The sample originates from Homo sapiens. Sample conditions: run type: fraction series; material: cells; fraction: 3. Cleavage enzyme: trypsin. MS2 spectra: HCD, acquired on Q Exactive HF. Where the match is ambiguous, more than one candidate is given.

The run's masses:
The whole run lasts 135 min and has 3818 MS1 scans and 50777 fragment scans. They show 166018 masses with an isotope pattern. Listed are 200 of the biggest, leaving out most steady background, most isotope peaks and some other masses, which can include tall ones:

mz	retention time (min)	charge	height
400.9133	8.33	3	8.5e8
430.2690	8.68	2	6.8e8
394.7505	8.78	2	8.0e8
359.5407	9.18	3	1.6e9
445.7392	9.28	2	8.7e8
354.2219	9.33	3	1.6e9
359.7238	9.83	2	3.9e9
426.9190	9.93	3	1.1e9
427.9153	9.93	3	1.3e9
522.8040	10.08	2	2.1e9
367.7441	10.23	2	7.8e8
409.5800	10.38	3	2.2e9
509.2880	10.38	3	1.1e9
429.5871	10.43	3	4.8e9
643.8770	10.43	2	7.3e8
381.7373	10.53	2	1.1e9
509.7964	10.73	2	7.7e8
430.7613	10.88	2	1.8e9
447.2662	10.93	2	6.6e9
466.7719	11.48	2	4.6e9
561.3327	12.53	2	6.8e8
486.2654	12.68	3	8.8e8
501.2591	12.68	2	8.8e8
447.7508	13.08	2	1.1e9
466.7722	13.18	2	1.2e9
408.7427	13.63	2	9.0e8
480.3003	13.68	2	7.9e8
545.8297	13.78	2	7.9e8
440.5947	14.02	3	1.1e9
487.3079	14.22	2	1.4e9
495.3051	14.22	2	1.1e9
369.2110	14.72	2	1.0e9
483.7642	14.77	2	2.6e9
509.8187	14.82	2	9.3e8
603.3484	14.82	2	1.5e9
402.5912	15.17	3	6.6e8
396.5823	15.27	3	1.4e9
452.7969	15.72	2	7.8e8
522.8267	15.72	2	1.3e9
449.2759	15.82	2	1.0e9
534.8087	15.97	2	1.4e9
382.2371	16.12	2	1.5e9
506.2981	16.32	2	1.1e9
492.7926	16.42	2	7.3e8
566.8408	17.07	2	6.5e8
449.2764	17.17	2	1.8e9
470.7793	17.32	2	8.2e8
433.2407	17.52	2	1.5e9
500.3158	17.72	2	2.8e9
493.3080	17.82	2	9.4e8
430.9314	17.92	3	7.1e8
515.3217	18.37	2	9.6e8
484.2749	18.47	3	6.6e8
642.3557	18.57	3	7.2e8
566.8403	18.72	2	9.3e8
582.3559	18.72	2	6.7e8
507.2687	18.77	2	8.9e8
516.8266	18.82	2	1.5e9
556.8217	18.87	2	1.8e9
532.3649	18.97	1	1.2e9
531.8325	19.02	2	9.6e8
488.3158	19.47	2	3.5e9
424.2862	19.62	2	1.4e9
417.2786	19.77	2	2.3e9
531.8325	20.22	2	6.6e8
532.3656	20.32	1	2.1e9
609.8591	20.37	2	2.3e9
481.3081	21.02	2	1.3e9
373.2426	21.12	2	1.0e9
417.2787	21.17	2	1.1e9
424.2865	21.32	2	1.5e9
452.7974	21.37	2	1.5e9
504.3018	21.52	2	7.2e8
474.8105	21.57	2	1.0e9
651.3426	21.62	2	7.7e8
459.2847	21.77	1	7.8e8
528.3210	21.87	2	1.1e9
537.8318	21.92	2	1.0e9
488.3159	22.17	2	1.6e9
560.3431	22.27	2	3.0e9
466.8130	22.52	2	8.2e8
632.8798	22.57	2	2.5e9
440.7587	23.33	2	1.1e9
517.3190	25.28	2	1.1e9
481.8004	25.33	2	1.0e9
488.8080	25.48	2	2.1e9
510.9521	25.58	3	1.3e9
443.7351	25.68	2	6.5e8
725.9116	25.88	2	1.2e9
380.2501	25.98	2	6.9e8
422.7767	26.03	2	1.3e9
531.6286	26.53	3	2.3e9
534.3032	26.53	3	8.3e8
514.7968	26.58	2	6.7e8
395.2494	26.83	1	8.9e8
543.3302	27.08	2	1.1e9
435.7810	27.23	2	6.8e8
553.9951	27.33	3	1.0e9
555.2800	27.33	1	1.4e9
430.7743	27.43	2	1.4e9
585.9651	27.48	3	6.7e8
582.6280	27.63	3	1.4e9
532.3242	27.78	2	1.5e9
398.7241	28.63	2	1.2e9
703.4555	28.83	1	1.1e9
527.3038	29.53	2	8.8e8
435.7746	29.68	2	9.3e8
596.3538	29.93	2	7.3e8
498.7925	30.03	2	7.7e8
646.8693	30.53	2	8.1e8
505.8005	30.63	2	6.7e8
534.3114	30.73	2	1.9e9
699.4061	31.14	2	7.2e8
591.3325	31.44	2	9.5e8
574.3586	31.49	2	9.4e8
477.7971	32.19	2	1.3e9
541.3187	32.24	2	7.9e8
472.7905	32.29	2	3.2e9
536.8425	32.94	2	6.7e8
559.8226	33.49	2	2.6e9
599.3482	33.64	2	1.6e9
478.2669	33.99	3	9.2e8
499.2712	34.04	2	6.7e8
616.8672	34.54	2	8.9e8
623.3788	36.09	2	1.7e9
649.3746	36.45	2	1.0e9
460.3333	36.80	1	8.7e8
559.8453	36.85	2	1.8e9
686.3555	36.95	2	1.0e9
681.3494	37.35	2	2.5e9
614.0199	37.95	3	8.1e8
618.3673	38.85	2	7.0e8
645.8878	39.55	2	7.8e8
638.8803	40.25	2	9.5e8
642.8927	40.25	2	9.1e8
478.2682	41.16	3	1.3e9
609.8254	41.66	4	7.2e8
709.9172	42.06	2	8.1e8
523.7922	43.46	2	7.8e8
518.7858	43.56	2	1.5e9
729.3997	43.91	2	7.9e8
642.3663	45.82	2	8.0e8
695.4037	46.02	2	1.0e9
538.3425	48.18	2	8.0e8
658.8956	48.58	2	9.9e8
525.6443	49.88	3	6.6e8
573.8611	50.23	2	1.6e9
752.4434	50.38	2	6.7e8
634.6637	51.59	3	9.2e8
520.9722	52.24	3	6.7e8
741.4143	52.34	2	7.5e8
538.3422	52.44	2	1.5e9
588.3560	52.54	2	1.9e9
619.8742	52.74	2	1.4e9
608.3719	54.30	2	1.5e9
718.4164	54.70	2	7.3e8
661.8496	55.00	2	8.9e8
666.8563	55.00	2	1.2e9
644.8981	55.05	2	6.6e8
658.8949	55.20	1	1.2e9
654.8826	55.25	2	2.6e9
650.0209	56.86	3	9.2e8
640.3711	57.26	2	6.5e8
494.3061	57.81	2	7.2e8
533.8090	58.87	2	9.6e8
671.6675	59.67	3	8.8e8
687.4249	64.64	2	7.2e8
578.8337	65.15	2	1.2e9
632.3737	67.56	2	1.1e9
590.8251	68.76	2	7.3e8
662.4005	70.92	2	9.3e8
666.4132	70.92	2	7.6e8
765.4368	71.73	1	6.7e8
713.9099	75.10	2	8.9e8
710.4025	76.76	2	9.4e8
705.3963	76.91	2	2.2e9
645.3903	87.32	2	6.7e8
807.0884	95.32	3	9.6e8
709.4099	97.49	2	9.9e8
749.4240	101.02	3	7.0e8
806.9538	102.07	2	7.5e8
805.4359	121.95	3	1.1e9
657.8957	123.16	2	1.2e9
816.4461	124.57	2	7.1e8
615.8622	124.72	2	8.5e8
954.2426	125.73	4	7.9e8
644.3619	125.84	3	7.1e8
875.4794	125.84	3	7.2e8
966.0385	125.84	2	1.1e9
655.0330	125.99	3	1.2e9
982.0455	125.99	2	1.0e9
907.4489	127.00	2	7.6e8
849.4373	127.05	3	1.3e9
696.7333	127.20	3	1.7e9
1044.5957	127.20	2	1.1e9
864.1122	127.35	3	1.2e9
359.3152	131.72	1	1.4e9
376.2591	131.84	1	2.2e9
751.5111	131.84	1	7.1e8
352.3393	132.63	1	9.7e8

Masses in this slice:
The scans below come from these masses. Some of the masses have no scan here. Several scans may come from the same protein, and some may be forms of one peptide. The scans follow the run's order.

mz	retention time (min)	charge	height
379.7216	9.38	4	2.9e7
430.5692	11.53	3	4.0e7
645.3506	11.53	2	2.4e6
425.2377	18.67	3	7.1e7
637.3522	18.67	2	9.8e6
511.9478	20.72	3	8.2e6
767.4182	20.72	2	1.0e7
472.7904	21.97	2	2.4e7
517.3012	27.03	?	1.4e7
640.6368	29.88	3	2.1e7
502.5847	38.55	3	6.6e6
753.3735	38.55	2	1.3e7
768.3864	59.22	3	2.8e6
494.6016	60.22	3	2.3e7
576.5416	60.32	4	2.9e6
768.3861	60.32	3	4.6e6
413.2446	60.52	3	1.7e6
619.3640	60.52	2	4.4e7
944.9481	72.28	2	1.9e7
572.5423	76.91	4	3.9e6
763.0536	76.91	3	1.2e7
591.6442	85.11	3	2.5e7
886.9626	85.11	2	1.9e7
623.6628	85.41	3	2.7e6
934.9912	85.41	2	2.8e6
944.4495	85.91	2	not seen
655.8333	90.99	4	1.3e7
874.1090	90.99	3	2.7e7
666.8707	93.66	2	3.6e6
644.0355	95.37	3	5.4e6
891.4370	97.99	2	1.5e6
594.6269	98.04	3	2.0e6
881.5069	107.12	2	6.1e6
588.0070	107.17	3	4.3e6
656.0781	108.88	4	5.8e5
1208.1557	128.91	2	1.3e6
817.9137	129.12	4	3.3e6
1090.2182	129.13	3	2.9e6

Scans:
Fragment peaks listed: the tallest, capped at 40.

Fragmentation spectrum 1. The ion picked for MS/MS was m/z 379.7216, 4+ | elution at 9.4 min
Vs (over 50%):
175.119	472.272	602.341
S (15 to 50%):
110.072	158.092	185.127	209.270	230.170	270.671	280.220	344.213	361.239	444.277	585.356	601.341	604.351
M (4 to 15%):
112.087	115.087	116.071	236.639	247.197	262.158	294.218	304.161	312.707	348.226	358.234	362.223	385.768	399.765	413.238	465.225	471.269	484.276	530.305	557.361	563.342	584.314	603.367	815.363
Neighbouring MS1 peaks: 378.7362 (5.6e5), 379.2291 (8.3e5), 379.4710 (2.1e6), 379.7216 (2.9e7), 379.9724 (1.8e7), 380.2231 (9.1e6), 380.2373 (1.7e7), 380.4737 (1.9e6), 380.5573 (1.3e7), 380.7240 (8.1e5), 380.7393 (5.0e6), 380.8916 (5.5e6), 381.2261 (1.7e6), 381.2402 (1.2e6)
Matched peaks:
y1 +R: 175.119
y2 +E: 304.161
y8^2: 465.225
b1^2 +[TMT6plex]-K[TMT6plex]: 294.218
b4^2 +PGG: 399.765
y1-NH3: 158.092
y7-NH3: 815.363
Imm-R-NH3: 112.087
tag ion: 230.170
First choice: [TMT6plex]-K[TMT6plex]PGGEREER
Estimated confidence: 99%
Alternative assignments: -
Protein: Nucleolar transcription factor 1 (UBTF, P17480)

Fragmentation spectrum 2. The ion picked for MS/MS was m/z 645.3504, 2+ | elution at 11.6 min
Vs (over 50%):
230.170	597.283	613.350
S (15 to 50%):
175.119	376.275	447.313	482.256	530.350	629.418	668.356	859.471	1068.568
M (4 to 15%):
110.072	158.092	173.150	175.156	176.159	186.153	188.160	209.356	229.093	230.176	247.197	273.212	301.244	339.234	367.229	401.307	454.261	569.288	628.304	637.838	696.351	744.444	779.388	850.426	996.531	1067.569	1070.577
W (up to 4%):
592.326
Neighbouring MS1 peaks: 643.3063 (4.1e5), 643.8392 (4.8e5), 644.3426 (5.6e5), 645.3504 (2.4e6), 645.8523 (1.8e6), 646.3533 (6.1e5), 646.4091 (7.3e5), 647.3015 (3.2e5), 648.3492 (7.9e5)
Matched peaks:
y1 +K[TMT6plex]: 376.275
y2 +A: 447.313
b1 +[TMT6plex]-H: 367.229
b2 +D: 482.256
b3 +D: 597.283
b4 +V: 696.351
y3-CH4SO: 530.350
y4-CH4SO: 629.418
y5-CH4SO: 744.444
y6-CH4SO: 859.471
b5-CH4SO: 779.388
b6-CH4SO: 850.426
a1: 339.234
a2: 454.261
a3: 569.288
a4: 668.356
prec-CH4SO^2: 613.350
Imm-H: 110.072
tag ion: 230.170
First choice: [TMT6plex]-HDDVM[Oxidation]AK[TMT6plex]
Estimated confidence: 99%
Alternative assignments: -
Protein: 26S proteasome non-ATPase regulatory subunit 1 (PSMD1, Q99460)

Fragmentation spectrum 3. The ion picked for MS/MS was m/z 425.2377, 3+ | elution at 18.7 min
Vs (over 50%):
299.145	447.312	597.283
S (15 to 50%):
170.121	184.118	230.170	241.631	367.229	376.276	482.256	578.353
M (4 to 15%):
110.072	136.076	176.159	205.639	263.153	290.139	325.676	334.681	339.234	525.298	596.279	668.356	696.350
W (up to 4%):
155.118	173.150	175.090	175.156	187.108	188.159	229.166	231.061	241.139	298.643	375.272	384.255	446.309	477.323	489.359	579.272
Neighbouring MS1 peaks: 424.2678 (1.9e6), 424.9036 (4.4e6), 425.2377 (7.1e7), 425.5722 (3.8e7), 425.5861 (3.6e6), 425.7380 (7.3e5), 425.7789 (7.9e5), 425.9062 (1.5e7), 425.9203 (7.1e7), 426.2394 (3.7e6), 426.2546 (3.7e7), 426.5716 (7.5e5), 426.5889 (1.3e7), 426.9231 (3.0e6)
Against scan 2, the neutral mass is about 15.99 Da lighter. The peaks in common include scan 2's b1, b2, b3, b4, y1 and y2.
Matched peaks:
y1 +K[TMT6plex]: 376.276
y2 +A: 447.312
y3 +M: 578.353
b1 +[TMT6plex]-H: 367.229
b1^2: 184.118
b2 +D: 482.256
b2^2: 241.631
b3 +D: 597.283
b3^2: 299.145
b4 +V: 696.350
b3-H2O: 579.272
b3-H2O^2: 290.139
a1: 339.234
a4: 668.356
int DD: 231.061
Imm-H: 110.072
tag ion: 230.170
First choice: [TMT6plex]-HDDVMAK[TMT6plex]
Estimated confidence: 99%
Alternative assignments: -
Protein: 26S proteasome non-ATPase regulatory subunit 1 (PSMD1, Q99460)

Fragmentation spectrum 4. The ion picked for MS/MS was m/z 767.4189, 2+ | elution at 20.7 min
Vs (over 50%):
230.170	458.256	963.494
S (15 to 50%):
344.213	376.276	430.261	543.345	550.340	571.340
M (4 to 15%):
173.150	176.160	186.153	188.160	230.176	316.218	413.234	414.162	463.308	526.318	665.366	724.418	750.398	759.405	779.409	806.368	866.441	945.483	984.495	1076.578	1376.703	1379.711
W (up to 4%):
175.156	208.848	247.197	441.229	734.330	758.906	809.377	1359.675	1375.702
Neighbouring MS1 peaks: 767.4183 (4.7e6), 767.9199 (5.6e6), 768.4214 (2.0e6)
Matched peaks:
y1 +K[TMT6plex]: 376.276
y2 +S: 463.308
y3 +S: 550.340
y4 +D: 665.366
y5 +N: 779.409
y6 +S: 866.441
y7 +P: 963.494
y8 +L: 1076.578
b1 +[TMT6plex]-N: 344.213
b2 +N: 458.256
b3 +L: 571.340
b7: 984.495
y7-H2O: 945.483
b2-NH3: 441.229
a1: 316.218
a2: 430.261
a3: 543.345
prec-NH3^2: 758.906
int PSND: 414.162
tag ion: 230.170
prec-NH3^2+i: 759.405
First choice: [TMT6plex]-NNLPSNDSSK[TMT6plex]
Estimated confidence: 99%
Alternative assignments: -
Protein: Nucleolar transcription factor 1 (UBTF, P17480)

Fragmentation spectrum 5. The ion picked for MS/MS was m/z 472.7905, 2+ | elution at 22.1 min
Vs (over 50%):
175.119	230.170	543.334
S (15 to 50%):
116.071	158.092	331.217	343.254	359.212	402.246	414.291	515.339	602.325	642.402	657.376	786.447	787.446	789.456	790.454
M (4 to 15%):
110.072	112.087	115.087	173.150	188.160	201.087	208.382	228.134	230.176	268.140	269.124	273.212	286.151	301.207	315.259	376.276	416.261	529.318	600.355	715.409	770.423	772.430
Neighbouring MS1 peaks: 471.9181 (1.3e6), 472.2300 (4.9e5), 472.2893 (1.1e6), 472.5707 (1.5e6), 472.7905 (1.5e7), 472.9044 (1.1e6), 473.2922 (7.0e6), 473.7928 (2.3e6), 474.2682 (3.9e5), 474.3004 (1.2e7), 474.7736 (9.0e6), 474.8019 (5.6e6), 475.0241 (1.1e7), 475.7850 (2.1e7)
Matched peaks:
y1 +R: 175.119
y4 +AAV: 416.261
y6 +GE: 602.325
b1 +[TMT6plex]-L: 343.254
b3 +GE: 529.318
b4 +A: 600.355
y1-NH3: 158.092
a1: 315.259
Imm-R-NH3: 112.087
tag ion: 230.170
First choice: [TMT6plex]-LGEAAVR
Estimated confidence: 45%
Alternative assignments: [TMT6plex]-AVEAGLR - 10%
Different peptides fit this precursor.
Protein: Methylcrotonoyl-CoA carboxylase subunit alpha, mitochondrial (MCCC1, Q96RQ3), if the peptide is right

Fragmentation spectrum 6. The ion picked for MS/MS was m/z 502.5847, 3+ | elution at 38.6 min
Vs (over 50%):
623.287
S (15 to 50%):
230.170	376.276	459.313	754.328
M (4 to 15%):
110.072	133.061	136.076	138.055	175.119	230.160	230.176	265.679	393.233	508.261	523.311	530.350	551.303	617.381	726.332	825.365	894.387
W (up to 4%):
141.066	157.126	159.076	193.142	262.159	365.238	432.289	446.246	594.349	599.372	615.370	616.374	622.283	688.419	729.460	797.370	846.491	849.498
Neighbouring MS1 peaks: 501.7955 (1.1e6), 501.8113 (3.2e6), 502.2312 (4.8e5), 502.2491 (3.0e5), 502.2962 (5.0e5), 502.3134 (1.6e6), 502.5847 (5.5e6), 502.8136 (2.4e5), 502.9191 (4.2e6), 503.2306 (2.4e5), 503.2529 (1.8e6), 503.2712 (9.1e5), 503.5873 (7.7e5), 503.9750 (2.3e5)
Matched peaks:
y1 +K[TMT6plex]: 376.276
y2 +M[Oxidation]: 523.311
y2^2: 262.159
y3 +A: 594.349
b1 +[TMT6plex]-Y: 393.233
b2 +D: 508.261
b3 +D: 623.287
b4 +M: 754.328
b5 +A: 825.365
y2-CH4SO: 459.313
y2-CH4SO^2: 230.160
y3-CH4SO: 530.350
y4-CH4SO: 617.381
y5-CH4SO: 688.419
b6-H2O: 894.387
a1: 365.238
a4: 726.332
a5: 797.370
int AS-H2O: 141.066
int AS: 159.076
Imm-Y: 136.076
tag ion: 230.170
First choice: [TMT6plex]-YDDMASAM[Oxidation]K[TMT6plex]
Estimated confidence: 99%
Alternative assignments: -
Protein: 14-3-3 protein eta (YWHAH, Q04917)

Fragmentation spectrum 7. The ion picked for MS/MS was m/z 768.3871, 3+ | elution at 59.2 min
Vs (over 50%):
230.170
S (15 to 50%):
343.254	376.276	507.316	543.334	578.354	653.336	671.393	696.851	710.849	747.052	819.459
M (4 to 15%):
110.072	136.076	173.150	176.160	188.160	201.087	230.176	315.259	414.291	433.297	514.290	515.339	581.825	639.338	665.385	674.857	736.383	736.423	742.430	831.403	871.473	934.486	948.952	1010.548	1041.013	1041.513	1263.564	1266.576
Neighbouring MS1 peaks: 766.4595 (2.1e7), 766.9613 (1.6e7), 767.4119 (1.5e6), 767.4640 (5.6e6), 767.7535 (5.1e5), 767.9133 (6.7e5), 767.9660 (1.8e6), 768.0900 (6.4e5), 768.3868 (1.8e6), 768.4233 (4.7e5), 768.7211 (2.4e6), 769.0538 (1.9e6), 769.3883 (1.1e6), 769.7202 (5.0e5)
Matched peaks:
y1 +K[TMT6plex]: 376.276
y2 +M: 507.316
y3 +A: 578.354
y4 +S: 665.385
y5 +A: 736.423
b1 +[TMT6plex]-L: 343.254
b2 +A: 414.291
b3 +E: 543.334
b4 +Q: 671.393
b5 +A: 742.430
b6 +E: 871.473
b7^2 +R: 514.290
b9^2 +YD: 653.336
b10^2 +D: 710.849
y6-CH4SO: 819.459
y7-CH4SO: 934.486
b7-NH3: 1010.548
a1: 315.259
a3: 515.339
prec-CH4SO^3: 747.052
int AE: 201.087
Imm-Y: 136.076
tag ion: 230.170
First choice: [TMT6plex]-LAEQAERYDDM[Oxidation]ASAMK[TMT6plex]
Estimated confidence: 99%
Alternative assignments: -
Protein: 14-3-3 protein eta (YWHAH, Q04917)

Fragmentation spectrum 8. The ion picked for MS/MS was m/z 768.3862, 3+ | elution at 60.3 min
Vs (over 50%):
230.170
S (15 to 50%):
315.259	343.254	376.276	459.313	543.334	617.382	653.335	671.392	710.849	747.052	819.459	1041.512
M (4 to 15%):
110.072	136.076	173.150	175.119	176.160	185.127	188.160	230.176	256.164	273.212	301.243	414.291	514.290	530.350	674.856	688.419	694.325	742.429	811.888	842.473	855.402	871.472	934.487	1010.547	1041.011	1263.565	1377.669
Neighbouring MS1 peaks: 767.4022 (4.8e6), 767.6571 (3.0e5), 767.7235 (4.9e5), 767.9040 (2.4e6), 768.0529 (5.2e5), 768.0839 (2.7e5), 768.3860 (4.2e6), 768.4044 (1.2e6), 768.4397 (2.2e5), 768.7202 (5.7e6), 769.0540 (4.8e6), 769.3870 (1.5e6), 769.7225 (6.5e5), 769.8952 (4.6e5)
The same precursor as scan 7. A modification may sit on another residue here, which would move the fragments between the two sites. The peaks in common include that scan's b3, b4, b5, b6, b7^2, b9^2, b10^2 and y1.
Matched peaks:
y1 +K[TMT6plex]: 376.276
b1 +[TMT6plex]-L: 343.254
b2 +A: 414.291
b3 +E: 543.334
b4 +Q: 671.392
b5 +A: 742.429
b6 +E: 871.472
b7^2 +R: 514.290
b9^2 +YD: 653.335
b10^2 +D: 710.849
b12^2 +MA: 811.888
b13^2 +S: 855.402
y2-CH4SO: 459.313
y3-CH4SO: 530.350
y4-CH4SO: 617.382
y5-CH4SO: 688.419
y6-CH4SO: 819.459
y7-CH4SO: 934.487
b7-NH3: 1010.547
a1: 315.259
prec-CH4SO^3: 747.052
Imm-Y: 136.076
tag ion: 230.170
First choice: [TMT6plex]-LAEQAERYDDMASAM[Oxidation]K[TMT6plex]
Estimated confidence: 98%
Alternative assignments: -
Protein: 14-3-3 protein eta (YWHAH, Q04917)

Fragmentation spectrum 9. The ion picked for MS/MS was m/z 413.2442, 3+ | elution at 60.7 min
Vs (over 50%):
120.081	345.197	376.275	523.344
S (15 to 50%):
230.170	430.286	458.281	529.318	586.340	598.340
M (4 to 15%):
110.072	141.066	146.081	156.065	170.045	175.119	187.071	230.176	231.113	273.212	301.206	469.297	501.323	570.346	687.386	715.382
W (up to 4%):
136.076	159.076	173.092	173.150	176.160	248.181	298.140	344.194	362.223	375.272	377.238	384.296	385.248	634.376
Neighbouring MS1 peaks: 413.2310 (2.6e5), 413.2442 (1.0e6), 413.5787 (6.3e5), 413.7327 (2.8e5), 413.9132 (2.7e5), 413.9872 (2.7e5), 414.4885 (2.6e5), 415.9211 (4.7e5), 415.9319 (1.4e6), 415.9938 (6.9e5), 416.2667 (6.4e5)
Matched peaks:
y1 +K[TMT6plex]: 376.275
y2 +F: 523.344
b1 +[TMT6plex]-D: 345.197
b2 +I: 458.281
b3 +A: 529.318
b4 +G: 586.340
b5 +E: 715.382
y3-H2O: 634.376
a2: 430.286
a3: 501.323
a5: 687.386
int GE-CO: 159.076
int GE: 187.071
Imm-F: 120.081
tag ion: 230.170
First choice: [TMT6plex]-DIAGEFK[TMT6plex]
Estimated confidence: 99%
Alternative assignments: -
Protein: Atlastin-3 (ATL3, Q6DD88)

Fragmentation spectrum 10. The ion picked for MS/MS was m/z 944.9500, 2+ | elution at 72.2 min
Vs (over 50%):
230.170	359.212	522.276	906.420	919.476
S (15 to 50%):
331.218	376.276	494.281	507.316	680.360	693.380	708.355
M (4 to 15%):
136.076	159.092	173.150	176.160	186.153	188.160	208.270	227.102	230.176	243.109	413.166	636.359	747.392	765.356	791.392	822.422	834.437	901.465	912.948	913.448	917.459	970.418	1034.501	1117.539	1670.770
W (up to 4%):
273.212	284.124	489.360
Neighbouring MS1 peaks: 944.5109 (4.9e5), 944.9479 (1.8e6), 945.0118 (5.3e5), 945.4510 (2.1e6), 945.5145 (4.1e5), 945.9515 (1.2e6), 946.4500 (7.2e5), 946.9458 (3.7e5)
Matched peaks: no ion series assigned
First choice: unassigned

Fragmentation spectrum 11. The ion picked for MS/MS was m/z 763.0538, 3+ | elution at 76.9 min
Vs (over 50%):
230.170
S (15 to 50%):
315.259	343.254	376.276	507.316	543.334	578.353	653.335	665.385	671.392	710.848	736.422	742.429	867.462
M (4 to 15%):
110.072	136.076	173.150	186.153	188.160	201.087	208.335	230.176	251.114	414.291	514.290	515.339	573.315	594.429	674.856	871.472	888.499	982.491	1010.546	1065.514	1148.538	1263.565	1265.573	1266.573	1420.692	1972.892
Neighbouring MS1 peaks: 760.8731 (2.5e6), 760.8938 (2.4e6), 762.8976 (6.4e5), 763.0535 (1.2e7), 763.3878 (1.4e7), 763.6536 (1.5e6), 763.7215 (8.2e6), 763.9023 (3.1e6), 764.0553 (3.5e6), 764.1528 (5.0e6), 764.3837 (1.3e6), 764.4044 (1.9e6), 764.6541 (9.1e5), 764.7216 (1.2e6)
Against scan 8, the neutral mass is about 16.00 Da lighter. Shared peaks include scan 8's b3, b4, b5, b6, b7^2, b9^2, b10^2 and y1.
Matched peaks:
y1 +K[TMT6plex]: 376.276
y2 +M: 507.316
y3 +A: 578.353
y4 +S: 665.385
y5 +A: 736.422
y6 +M: 867.462
y7 +D: 982.491
b1 +[TMT6plex]-L: 343.254
b2 +A: 414.291
b3 +E: 543.334
b4 +Q: 671.392
b5 +A: 742.429
b6 +E: 871.472
b7^2 +R: 514.290
b9^2 +YD: 653.335
b10 +D: 1420.692
b10^2: 710.848
b7-NH3: 1010.546
a1: 315.259
a3: 515.339
int AE: 201.087
Imm-Y: 136.076
tag ion: 230.170
First choice: [TMT6plex]-LAEQAERYDDMASAMK[TMT6plex]
Estimated confidence: 99%
Alternative assignments: -
Protein: 14-3-3 protein eta (YWHAH, Q04917)

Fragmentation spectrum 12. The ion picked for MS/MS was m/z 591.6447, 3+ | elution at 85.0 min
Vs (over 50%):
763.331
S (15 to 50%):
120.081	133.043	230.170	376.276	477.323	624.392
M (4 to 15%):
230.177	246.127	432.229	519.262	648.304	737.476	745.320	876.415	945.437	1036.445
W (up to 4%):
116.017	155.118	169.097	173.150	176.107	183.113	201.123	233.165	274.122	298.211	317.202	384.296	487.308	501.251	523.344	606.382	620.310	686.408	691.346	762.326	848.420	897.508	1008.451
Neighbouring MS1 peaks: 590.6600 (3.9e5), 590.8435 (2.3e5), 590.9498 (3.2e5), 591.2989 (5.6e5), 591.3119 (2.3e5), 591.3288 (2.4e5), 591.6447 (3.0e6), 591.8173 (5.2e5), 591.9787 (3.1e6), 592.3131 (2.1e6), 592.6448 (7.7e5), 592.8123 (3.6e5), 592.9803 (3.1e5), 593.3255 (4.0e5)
Matched peaks:
y1 +K[TMT6plex]: 376.276
y2 +T: 477.323
y3 +F: 624.392
y4 +L: 737.476
y5 +C[Carbamidomethyl]: 897.508
b1 +[TMT6plex]-S: 317.202
b2 +D: 432.229
b3 +S: 519.262
b4 +E: 648.304
b5 +D: 763.331
b6 +I: 876.415
b7 +C[Carbamidomethyl]: 1036.445
y3-H2O: 606.382
b3-H2O: 501.251
b5-H2O: 745.320
a4: 620.310
a6: 848.420
a7: 1008.451
int IC[Carbamidomethyl]-CO: 246.127
int IC[Carbamidomethyl]: 274.122
Imm-F: 120.081
Imm-C(cam): 133.043
tag ion: 230.170
First choice: [TMT6plex]-SDSEDIC[Carbamidomethyl]LFTK[TMT6plex]
Estimated confidence: 99%
Alternative assignments: -
Protein: Ribosomal L1 domain-containing protein 1 (RSL1D1, O76021)

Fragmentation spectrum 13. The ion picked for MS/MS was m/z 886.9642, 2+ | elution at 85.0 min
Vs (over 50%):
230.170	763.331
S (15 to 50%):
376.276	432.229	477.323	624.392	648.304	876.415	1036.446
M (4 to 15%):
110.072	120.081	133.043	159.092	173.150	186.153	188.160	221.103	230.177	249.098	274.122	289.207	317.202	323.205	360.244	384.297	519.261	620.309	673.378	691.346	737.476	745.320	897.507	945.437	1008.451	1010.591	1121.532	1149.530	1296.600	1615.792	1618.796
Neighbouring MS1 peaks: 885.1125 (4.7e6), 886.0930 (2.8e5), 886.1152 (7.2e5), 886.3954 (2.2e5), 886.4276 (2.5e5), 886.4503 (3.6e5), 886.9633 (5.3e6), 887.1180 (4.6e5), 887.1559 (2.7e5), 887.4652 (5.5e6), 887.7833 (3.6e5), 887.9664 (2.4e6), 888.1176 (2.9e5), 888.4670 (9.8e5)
Same neutral mass as scan 12, in a different charge state and at about the same time. The peaks in common include that scan's b5, b6, b7, y1, y2, y3, y4 and y5.
Matched peaks:
y1 +K[TMT6plex]: 376.276
y2 +T: 477.323
y3 +F: 624.392
y4 +L: 737.476
y5 +C[Carbamidomethyl]: 897.507
y6 +I: 1010.591
b1 +[TMT6plex]-S: 317.202
b2 +D: 432.229
b3 +S: 519.261
b4 +E: 648.304
b5 +D: 763.331
b6 +I: 876.415
b7 +C[Carbamidomethyl]: 1036.446
b8 +L: 1149.530
b9 +F: 1296.600
b5-H2O: 745.320
a1: 289.207
a4: 620.309
a7: 1008.451
a8: 1121.532
int IC[Carbamidomethyl]: 274.122
Imm-F: 120.081
Imm-C(cam): 133.043
tag ion: 230.170
First choice: [TMT6plex]-SDSEDIC[Carbamidomethyl]LFTK[TMT6plex]
Estimated confidence: 99%
Alternative assignments: -
Protein: Ribosomal L1 domain-containing protein 1 (RSL1D1, O76021)

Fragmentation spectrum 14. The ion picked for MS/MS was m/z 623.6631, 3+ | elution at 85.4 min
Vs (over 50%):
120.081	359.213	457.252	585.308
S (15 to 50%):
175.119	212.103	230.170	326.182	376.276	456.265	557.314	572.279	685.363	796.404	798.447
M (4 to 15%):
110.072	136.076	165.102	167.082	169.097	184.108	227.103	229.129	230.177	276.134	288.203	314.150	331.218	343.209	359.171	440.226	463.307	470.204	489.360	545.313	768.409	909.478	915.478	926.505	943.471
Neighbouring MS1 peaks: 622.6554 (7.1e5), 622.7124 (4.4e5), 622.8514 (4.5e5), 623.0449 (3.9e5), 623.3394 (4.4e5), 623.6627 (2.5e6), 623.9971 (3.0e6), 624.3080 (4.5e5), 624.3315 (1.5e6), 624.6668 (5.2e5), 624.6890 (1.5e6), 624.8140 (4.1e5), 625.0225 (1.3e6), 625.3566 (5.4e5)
Matched peaks:
y1 +R: 175.119
y3 +PA: 343.209
y4 +N: 457.252
y4^2: 229.129
y5 +D: 572.279
y6 +L: 685.363
y7 +L: 798.447
y8 +Q: 926.505
b1 +[TMT6plex]-E: 359.213
b2 +P: 456.265
b3 +E: 585.308
b5 +PN: 796.404
b6 +F: 943.471
y3-NH3: 326.182
y4-NH3: 440.226
y8-NH3: 909.478
a1: 331.218
a3: 557.314
a5: 768.409
a6: 915.478
int PA: 169.097
int PN-CO: 184.108
int PN: 212.103
int PE: 227.103
int FQ: 276.134
int PNF: 359.171
Imm-F: 120.081
tag ion: 230.170
First choice: [TMT6plex]-EPEPNFQLLDNPAR
Estimated confidence: 99%
Alternative assignments: -
Protein: 26S proteasome non-ATPase regulatory subunit 1 (PSMD1, Q99460)

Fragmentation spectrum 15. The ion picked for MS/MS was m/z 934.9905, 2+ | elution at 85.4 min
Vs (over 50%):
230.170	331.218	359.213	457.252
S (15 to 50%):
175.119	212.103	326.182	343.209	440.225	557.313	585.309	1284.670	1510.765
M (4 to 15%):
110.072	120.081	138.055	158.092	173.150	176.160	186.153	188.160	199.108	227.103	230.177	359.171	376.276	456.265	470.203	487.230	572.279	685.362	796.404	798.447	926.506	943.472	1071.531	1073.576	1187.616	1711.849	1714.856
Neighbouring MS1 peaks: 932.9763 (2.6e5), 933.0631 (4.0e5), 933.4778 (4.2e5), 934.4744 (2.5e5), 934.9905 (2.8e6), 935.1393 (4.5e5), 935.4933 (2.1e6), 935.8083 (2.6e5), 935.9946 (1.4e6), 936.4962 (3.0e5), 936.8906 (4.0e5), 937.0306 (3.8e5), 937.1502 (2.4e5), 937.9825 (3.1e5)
The same neutral mass as scan 14, in a different charge state and at about the same time. Recurring here: that scan's b6, y1, y3, y4, y5, y6, y7 and y8.
Matched peaks:
y1 +R: 175.119
y3 +PA: 343.209
y4 +N: 457.252
y5 +D: 572.279
y6 +L: 685.362
y7 +L: 798.447
y8 +Q: 926.506
y9 +F: 1073.576
y10 +N: 1187.616
y11 +P: 1284.670
y13 +PE: 1510.765
b1 +[TMT6plex]-E: 359.213
b2 +P: 456.265
b3 +E: 585.309
b5 +PN: 796.404
b6 +F: 943.472
b7 +Q: 1071.531
y1-NH3: 158.092
y3-NH3: 326.182
y4-NH3: 440.225
a1: 331.218
a3: 557.313
int PE-CO: 199.108
int PN: 212.103
int PE: 227.103
int PNF: 359.171
int PNFQ: 487.230
Imm-F: 120.081
tag ion: 230.170
First choice: [TMT6plex]-EPEPNFQLLDNPAR
Estimated confidence: 99%
Alternative assignments: -
Protein: 26S proteasome non-ATPase regulatory subunit 1 (PSMD1, Q99460)

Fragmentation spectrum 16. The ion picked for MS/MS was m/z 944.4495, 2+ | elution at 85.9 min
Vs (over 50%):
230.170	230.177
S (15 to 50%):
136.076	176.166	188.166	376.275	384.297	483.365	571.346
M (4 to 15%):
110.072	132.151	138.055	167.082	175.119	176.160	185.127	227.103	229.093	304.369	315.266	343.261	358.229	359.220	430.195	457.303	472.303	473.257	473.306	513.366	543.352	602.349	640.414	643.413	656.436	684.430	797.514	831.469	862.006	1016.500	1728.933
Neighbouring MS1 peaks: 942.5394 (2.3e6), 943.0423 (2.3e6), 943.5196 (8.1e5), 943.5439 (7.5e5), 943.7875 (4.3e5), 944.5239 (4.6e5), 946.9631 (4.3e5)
Matched peaks: no ion series assigned
First choice: unassigned

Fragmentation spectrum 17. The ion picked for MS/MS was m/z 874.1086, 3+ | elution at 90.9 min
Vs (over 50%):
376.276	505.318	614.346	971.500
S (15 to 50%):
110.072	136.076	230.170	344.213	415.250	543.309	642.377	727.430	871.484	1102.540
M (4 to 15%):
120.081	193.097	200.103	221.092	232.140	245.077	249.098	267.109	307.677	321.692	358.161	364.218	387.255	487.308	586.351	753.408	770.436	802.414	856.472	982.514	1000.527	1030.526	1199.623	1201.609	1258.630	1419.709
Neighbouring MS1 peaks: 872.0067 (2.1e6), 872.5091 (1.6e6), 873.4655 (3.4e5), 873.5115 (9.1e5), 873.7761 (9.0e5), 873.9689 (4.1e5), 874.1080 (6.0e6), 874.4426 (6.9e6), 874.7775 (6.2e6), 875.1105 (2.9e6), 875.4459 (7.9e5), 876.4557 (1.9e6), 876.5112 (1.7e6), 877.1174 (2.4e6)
Matched peaks:
y1 +K[TMT6plex]: 376.276
y2 +E: 505.318
y3 +H: 642.377
y3^2: 321.692
y4 +Q: 770.436
y5 +T: 871.484
y6 +E: 1000.527
y8 +AQ: 1199.623
y10 +GY: 1419.709
b1 +[TMT6plex]-N: 344.213
b2 +A: 415.250
b3 +Q: 543.309
b4 +A: 614.346
b5 +I: 727.430
b6 +E: 856.472
b7 +D: 971.500
b8 +M: 1102.540
b9 +V: 1201.609
b10 +G: 1258.630
y2-H2O: 487.308
y4-NH3: 753.408
y6-H2O: 982.514
a2: 387.255
a4: 586.351
int GY-CO: 193.097
int AQ: 200.103
int GY: 221.092
int ED: 245.077
int HE-H2O: 249.098
int HE: 267.109
int IED: 358.161
Imm-H: 110.072
Imm-Y: 136.076
tag ion: 230.170
First choice: [TMT6plex]-NAQAIEDMVGYAQETQHEK[TMT6plex]
Estimated confidence: 99%
Alternative assignments: -
Protein: 26S proteasome non-ATPase regulatory subunit 1 (PSMD1, Q99460)

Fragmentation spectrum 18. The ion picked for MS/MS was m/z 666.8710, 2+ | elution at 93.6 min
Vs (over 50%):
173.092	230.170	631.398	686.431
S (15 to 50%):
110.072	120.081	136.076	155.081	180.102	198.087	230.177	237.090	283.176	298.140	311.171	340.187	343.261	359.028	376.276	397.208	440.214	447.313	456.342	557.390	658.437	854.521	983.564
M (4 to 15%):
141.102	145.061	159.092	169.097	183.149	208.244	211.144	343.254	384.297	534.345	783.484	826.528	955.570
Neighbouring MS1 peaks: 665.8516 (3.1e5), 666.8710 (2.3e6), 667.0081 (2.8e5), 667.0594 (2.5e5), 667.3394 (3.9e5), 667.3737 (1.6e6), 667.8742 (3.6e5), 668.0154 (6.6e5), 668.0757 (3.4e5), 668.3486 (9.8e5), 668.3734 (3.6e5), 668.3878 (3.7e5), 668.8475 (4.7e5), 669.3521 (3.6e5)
Matched peaks:
y2 +M[Oxidation]A: 237.090
b1 +[TMT6plex]-L: 343.254
b2 +I: 456.342
b3 +T: 557.390
b4 +E: 686.431
b5 +P: 783.484
b6 +A: 854.521
b7 +E: 983.564
y2-CH4SO: 173.092
a4: 658.437
a6: 826.528
a7: 955.570
int EPA: 298.140
tag ion: 230.170
First choice: [TMT6plex]-LITEPAEIM[Oxidation]A
Estimated confidence: 85%
Alternative assignments: -
Protein: Adenylyl cyclase-associated protein 2 (CAP2, P40123)

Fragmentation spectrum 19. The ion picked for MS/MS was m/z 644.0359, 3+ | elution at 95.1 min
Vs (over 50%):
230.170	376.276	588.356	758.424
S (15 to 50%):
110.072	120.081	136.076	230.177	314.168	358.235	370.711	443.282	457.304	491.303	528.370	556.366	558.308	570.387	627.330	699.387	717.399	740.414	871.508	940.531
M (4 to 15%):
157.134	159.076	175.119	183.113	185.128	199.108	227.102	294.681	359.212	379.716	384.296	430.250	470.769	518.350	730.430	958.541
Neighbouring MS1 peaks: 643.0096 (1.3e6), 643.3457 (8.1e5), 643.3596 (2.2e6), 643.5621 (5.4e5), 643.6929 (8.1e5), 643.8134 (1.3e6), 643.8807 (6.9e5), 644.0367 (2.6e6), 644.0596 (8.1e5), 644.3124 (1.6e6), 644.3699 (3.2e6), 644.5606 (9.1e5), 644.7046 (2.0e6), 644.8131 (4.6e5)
Matched peaks:
y1 +K[TMT6plex]: 376.276
y2 +D: 491.303
y3 +P: 588.356
y3^2: 294.681
y4 +E: 717.399
b1 +[TMT6plex]-E: 359.212
b2 +A: 430.250
b3 +Q: 558.308
b5 +SL: 758.424
b6 +I: 871.508
b7 +S: 958.541
y4-H2O: 699.387
b4-H2O: 627.330
b5-H2O: 740.414
b7-H2O: 940.531
a5: 730.430
int AI-CO: 157.134
int SA: 159.076
int AI: 185.128
int EP-CO: 199.108
int EP: 227.102
int AIE: 314.168
tag ion: 230.170
First choice: [TMT6plex]-EAQSLISAAIEPDK[TMT6plex]
Estimated confidence: 99%
Alternative assignments: -
Protein: Serine/arginine-rich splicing factor 11 (SRSF11, Q05519)

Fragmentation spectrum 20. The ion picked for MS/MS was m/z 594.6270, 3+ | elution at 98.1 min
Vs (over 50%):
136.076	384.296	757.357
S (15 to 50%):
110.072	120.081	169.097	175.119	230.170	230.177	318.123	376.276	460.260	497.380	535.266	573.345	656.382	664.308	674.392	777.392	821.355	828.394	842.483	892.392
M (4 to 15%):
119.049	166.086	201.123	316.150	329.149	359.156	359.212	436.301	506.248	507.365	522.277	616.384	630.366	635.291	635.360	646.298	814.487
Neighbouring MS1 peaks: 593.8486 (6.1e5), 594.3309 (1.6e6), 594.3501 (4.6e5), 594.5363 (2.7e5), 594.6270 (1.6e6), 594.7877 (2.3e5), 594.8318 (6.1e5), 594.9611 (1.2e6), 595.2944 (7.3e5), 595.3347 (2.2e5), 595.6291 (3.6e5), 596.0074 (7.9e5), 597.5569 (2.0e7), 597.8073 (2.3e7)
Matched peaks:
y1 +R: 175.119
y4 +SLC[Carbamidomethyl]: 535.266
y5 +E: 664.308
y6 +I: 777.392
b2 +[TMT6plex]-M[Oxidation]E: 506.248
b3 +E: 635.291
b5 +AD: 821.355
b6 +A: 892.392
y2-NH3: 318.123
y5-H2O: 646.298
b5-CH4SO: 757.357
b6-CH4SO: 828.394
tag ion: 230.170
First choice: [TMT6plex]-M[Oxidation]EEADALIESLC[Carbamidomethyl]R
Estimated confidence: 99%
Alternative assignments: -
Protein: 26S proteasome non-ATPase regulatory subunit 1 (PSMD1, Q99460)

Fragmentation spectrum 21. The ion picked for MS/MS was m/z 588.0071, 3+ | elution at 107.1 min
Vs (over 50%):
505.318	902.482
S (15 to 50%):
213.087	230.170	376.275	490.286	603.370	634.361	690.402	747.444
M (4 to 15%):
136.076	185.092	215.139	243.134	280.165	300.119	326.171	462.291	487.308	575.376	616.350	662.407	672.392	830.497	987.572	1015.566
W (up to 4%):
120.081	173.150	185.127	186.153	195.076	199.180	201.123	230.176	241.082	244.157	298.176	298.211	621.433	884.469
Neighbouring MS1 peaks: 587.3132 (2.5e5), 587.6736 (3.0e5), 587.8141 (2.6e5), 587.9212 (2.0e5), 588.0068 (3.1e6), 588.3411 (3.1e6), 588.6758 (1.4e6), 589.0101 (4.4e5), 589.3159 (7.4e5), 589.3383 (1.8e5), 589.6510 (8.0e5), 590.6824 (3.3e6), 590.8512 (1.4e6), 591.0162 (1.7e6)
Matched peaks:
y1 +K[TMT6plex]: 376.275
y2 +E: 505.318
y3 +E: 634.361
y4 +L: 747.444
b2 +[TMT6plex]-PY: 490.286
b3 +L: 603.370
b4 +S: 690.402
b6 +PD: 902.482
b7 +I: 1015.566
y2-H2O: 487.308
y2-H2O^2: 244.157
y3-H2O: 616.350
b4-H2O: 672.392
b6-H2O: 884.469
a2: 462.291
a3: 575.376
a4: 662.407
a7: 987.572
int SP: 185.092
int LS: 201.123
int PD: 213.087
int LE-CO: 215.139
int LE: 243.134
int LSP-H2O: 280.165
int LSP: 298.176
int SPD: 300.119
int PDI: 326.171
Imm-Y: 136.076
tag ion: 230.170
First choice: [TMT6plex]-PYLSPDILEEK[TMT6plex]
Estimated confidence: 99%
Alternative assignments: -
Protein: Atlastin-3 (ATL3, Q6DD88)

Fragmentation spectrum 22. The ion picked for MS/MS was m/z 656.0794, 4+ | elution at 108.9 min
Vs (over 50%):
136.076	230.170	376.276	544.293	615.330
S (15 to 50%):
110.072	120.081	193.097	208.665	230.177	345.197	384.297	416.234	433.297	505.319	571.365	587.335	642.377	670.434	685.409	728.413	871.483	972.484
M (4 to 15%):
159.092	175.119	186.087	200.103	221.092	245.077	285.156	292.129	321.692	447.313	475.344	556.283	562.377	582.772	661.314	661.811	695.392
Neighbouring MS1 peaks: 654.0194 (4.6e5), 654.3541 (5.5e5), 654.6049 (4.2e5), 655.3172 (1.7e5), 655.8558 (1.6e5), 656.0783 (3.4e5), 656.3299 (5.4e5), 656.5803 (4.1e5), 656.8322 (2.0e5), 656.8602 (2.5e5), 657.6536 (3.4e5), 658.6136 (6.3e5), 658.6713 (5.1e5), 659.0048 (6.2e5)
Against scan 17, the neutral mass is about 0.98 Da heavier. Shared peaks include that scan's y1, y2, y3, y3^2 and y5. Shifted by that mass: that scan's b1 to 345.197, b2 to 416.234, b3 to 544.293, b4 to 615.330, b5 to 728.413.
Matched peaks:
y1 +K[TMT6plex]: 376.276
y2 +E: 505.319
y3 +H: 642.377
y3^2: 321.692
y5 +TQ: 871.483
b1 +[TMT6plex]-N[Deamidated]: 345.197
b2 +A: 416.234
b3 +Q: 544.293
b4 +A: 615.330
b5 +I: 728.413
b7 +ED: 972.484
y7-NH3^2: 556.283
a4: 587.335
int GY-CO: 193.097
int AQ: 200.103
int GY: 221.092
int ED: 245.077
int GYA: 292.129
Imm-H: 110.072
Imm-Y: 136.076
tag ion: 230.170
First choice: [TMT6plex]-N[Deamidated]AQAIEDMVGYAQETQHEK[TMT6plex]
Estimated confidence: 99%
Alternative assignments: -
Protein: 26S proteasome non-ATPase regulatory subunit 1 (PSMD1, Q99460)

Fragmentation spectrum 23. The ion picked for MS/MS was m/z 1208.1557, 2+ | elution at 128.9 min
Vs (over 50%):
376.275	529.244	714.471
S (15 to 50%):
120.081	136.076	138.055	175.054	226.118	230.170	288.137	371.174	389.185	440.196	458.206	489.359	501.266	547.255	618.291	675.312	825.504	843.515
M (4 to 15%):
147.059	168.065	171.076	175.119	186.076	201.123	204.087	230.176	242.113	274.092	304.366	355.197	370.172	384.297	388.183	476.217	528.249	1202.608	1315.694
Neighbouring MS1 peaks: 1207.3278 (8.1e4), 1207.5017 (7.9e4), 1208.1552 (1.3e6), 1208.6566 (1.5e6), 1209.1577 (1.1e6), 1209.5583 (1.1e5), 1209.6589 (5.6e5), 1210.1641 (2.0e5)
Matched peaks:
y1 +K[TMT6plex]: 376.275
y2 +L: 489.359
y4 +PQ: 714.471
y5 +E: 843.515
y8 +DED: 1202.608
y9 +L: 1315.694
y5-H2O: 825.504
b5-H2O: 528.249
tag ion: 230.170
First choice: [Acetyl]-MITSAAGIISLLDEDEPQLK[TMT6plex]
Estimated confidence: 90%
Alternative assignments: -
Protein: 26S proteasome non-ATPase regulatory subunit 1 (PSMD1, Q99460)

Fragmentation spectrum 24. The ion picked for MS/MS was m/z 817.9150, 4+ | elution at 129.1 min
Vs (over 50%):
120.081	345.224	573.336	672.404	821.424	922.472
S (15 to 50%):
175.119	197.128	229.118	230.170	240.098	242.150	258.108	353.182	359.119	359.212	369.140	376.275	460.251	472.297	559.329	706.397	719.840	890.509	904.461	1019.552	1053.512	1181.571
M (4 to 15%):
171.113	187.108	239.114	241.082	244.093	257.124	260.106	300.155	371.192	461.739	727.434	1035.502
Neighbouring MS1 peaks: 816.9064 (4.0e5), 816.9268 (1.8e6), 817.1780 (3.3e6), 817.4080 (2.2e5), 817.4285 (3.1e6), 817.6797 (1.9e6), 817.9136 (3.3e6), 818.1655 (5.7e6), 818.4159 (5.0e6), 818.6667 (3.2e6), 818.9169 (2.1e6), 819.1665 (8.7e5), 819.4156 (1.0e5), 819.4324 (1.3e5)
Matched peaks:
y1 +R: 175.119
y3 +AV: 345.224
y4 +D: 460.251
y5 +I: 573.336
y6 +V: 672.404
y8 +AF: 890.509
y9 +E: 1019.552
b1 +[TMT6plex]-E: 359.212
b2 +I: 472.297
b3 +S: 559.329
b4 +F: 706.397
b5 +D: 821.424
b6 +T: 922.472
b7 +M: 1053.512
b8 +Q: 1181.571
b6-H2O: 904.461
b7-H2O: 1035.502
int IG: 171.113
int VE: 229.118
int QE-H2O: 240.098
int LQ: 242.150
int GAD: 244.093
int QQ: 257.124
int QE: 258.108
int MQ: 260.106
int VEA: 300.155
int QEL-H2O: 353.182
int GADD: 359.119
int QEL: 371.192
Imm-F: 120.081
tag ion: 230.170
First choice: [TMT6plex]-EISFDTMQQELQIGADDVEAFVIDAVR
Estimated confidence: 99%
Alternative assignments: -
Protein: Eukaryotic translation initiation factor 3 subunit M (EIF3M, Q7L2H7)

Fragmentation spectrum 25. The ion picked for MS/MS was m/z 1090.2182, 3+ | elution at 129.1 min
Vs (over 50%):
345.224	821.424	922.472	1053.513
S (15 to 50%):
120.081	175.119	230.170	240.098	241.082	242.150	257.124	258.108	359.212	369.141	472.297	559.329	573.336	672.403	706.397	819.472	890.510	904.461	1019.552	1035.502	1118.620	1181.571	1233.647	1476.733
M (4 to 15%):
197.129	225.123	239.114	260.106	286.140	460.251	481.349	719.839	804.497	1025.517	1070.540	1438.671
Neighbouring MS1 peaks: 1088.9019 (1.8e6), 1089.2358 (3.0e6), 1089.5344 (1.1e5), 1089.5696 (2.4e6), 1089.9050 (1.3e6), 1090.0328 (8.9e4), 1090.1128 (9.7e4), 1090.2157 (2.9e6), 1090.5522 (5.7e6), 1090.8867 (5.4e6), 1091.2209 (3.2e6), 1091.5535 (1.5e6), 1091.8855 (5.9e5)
The same neutral mass as scan 24, at another charge and at about the same time. The peaks in common include that scan's b8, y1, y3, y4, y5, y6, y8 and y9.
Matched peaks:
y1 +R: 175.119
y3 +AV: 345.224
y4 +D: 460.251
y5 +I: 573.336
y6 +V: 672.403
y7 +F: 819.472
y8 +A: 890.510
y9 +E: 1019.552
y10 +V: 1118.620
y11 +D: 1233.647
y14 +GAD: 1476.733
b1 +[TMT6plex]-E: 359.212
b2 +I: 472.297
b3 +S: 559.329
b4 +F: 706.397
b5 +D: 821.424
b6 +T: 922.472
b7 +M: 1053.513
b8 +Q: 1181.571
b10 +QE: 1438.671
b6-H2O: 904.461
b7-H2O: 1035.502
a7: 1025.517
int QE-H2O: 240.098
int LQ: 242.150
int QQ: 257.124
int QE: 258.108
int MQ: 260.106
int DAV: 286.140
Imm-F: 120.081
tag ion: 230.170
First choice: [TMT6plex]-EISFDTMQQELQIGADDVEAFVIDAVR
Estimated confidence: 99%
Alternative assignments: -
Protein: Eukaryotic translation initiation factor 3 subunit M (EIF3M, Q7L2H7)

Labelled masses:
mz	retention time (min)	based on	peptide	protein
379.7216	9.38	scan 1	[TMT6plex]-K[TMT6plex]PGGEREER	UBTF
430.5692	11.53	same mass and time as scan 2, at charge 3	[TMT6plex]-HDDVM[Oxidation]AK[TMT6plex]	PSMD1
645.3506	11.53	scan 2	[TMT6plex]-HDDVM[Oxidation]AK[TMT6plex]	PSMD1
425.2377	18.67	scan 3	[TMT6plex]-HDDVMAK[TMT6plex]	PSMD1
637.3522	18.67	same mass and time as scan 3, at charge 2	[TMT6plex]-HDDVMAK[TMT6plex]	PSMD1
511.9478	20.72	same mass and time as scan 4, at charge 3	[TMT6plex]-NNLPSNDSSK[TMT6plex]	UBTF
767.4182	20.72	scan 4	[TMT6plex]-NNLPSNDSSK[TMT6plex]	UBTF
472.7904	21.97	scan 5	[TMT6plex]-LGEAAVR (only a guess)	MCCC1, if the peptide is right
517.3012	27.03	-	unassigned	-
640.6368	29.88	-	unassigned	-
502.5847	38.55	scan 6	[TMT6plex]-YDDMASAM[Oxidation]K[TMT6plex]	YWHAH
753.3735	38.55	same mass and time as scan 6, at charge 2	[TMT6plex]-YDDMASAM[Oxidation]K[TMT6plex]	YWHAH
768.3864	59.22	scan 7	[TMT6plex]-LAEQAERYDDM[Oxidation]ASAMK[TMT6plex]	YWHAH
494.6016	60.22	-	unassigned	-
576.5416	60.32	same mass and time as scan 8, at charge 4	[TMT6plex]-LAEQAERYDDMASAM[Oxidation]K[TMT6plex]	YWHAH
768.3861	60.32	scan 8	[TMT6plex]-LAEQAERYDDMASAM[Oxidation]K[TMT6plex]	YWHAH
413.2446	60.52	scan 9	[TMT6plex]-DIAGEFK[TMT6plex]	ATL3
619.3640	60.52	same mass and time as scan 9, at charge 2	[TMT6plex]-DIAGEFK[TMT6plex]	ATL3
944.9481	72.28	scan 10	unassigned	-
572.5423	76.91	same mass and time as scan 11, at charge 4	[TMT6plex]-LAEQAERYDDMASAMK[TMT6plex]	YWHAH
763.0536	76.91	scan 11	[TMT6plex]-LAEQAERYDDMASAMK[TMT6plex]	YWHAH
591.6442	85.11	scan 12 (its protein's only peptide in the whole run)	[TMT6plex]-SDSEDIC[Carbamidomethyl]LFTK[TMT6plex]	RSL1D1 (rests on one peptide)
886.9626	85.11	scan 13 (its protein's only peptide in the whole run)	[TMT6plex]-SDSEDIC[Carbamidomethyl]LFTK[TMT6plex]	RSL1D1 (rests on one peptide)
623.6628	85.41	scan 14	[TMT6plex]-EPEPNFQLLDNPAR	PSMD1
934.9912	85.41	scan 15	[TMT6plex]-EPEPNFQLLDNPAR	PSMD1
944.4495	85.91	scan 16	unassigned	-
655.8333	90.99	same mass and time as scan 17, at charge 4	[TMT6plex]-NAQAIEDMVGYAQETQHEK[TMT6plex]	PSMD1
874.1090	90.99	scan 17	[TMT6plex]-NAQAIEDMVGYAQETQHEK[TMT6plex]	PSMD1
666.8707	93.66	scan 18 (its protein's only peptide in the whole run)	[TMT6plex]-LITEPAEIM[Oxidation]A	CAP2 (rests on one peptide)
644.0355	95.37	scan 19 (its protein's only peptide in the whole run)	[TMT6plex]-EAQSLISAAIEPDK[TMT6plex]	SRSF11 (rests on one peptide)
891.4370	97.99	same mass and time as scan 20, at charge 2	[TMT6plex]-M[Oxidation]EEADALIESLC[Carbamidomethyl]R	PSMD1
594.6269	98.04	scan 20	[TMT6plex]-M[Oxidation]EEADALIESLC[Carbamidomethyl]R	PSMD1
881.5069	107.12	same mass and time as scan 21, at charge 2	[TMT6plex]-PYLSPDILEEK[TMT6plex]	ATL3
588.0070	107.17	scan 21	[TMT6plex]-PYLSPDILEEK[TMT6plex]	ATL3
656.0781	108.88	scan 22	[TMT6plex]-N[Deamidated]AQAIEDMVGYAQETQHEK[TMT6plex]	PSMD1
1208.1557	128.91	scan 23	[Acetyl]-MITSAAGIISLLDEDEPQLK[TMT6plex]	PSMD1
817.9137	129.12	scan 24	[TMT6plex]-EISFDTMQQELQIGADDVEAFVIDAVR	EIF3M
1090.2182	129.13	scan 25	[TMT6plex]-EISFDTMQQELQIGADDVEAFVIDAVR	EIF3M

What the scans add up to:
- Scans 1 and 4: 2 peptides of Nucleolar transcription factor 1 (UBTF, P17480). These scans cover residues 36-45 and 470-478 of its 764 residues.
- Scans 2, 3, 14, 15, 17, 20, 22 and 23: 5 peptides of 26S proteasome non-ATPase regulatory subunit 1 (PSMD1, Q99460). These scans cover residues 1-20, 525-543, 560-572, 721-727 and 870-883 of its 953 residues.
- Scans 6, 7, 8 and 11: 2 peptides of 14-3-3 protein eta (YWHAH, Q04917). These scans cover residues 13-28 of its 246 residues.
- Scans 9 and 21: 2 peptides of Atlastin-3 (ATL3, Q6DD88). These scans cover residues 284-290 and 376-386 of its 541 residues.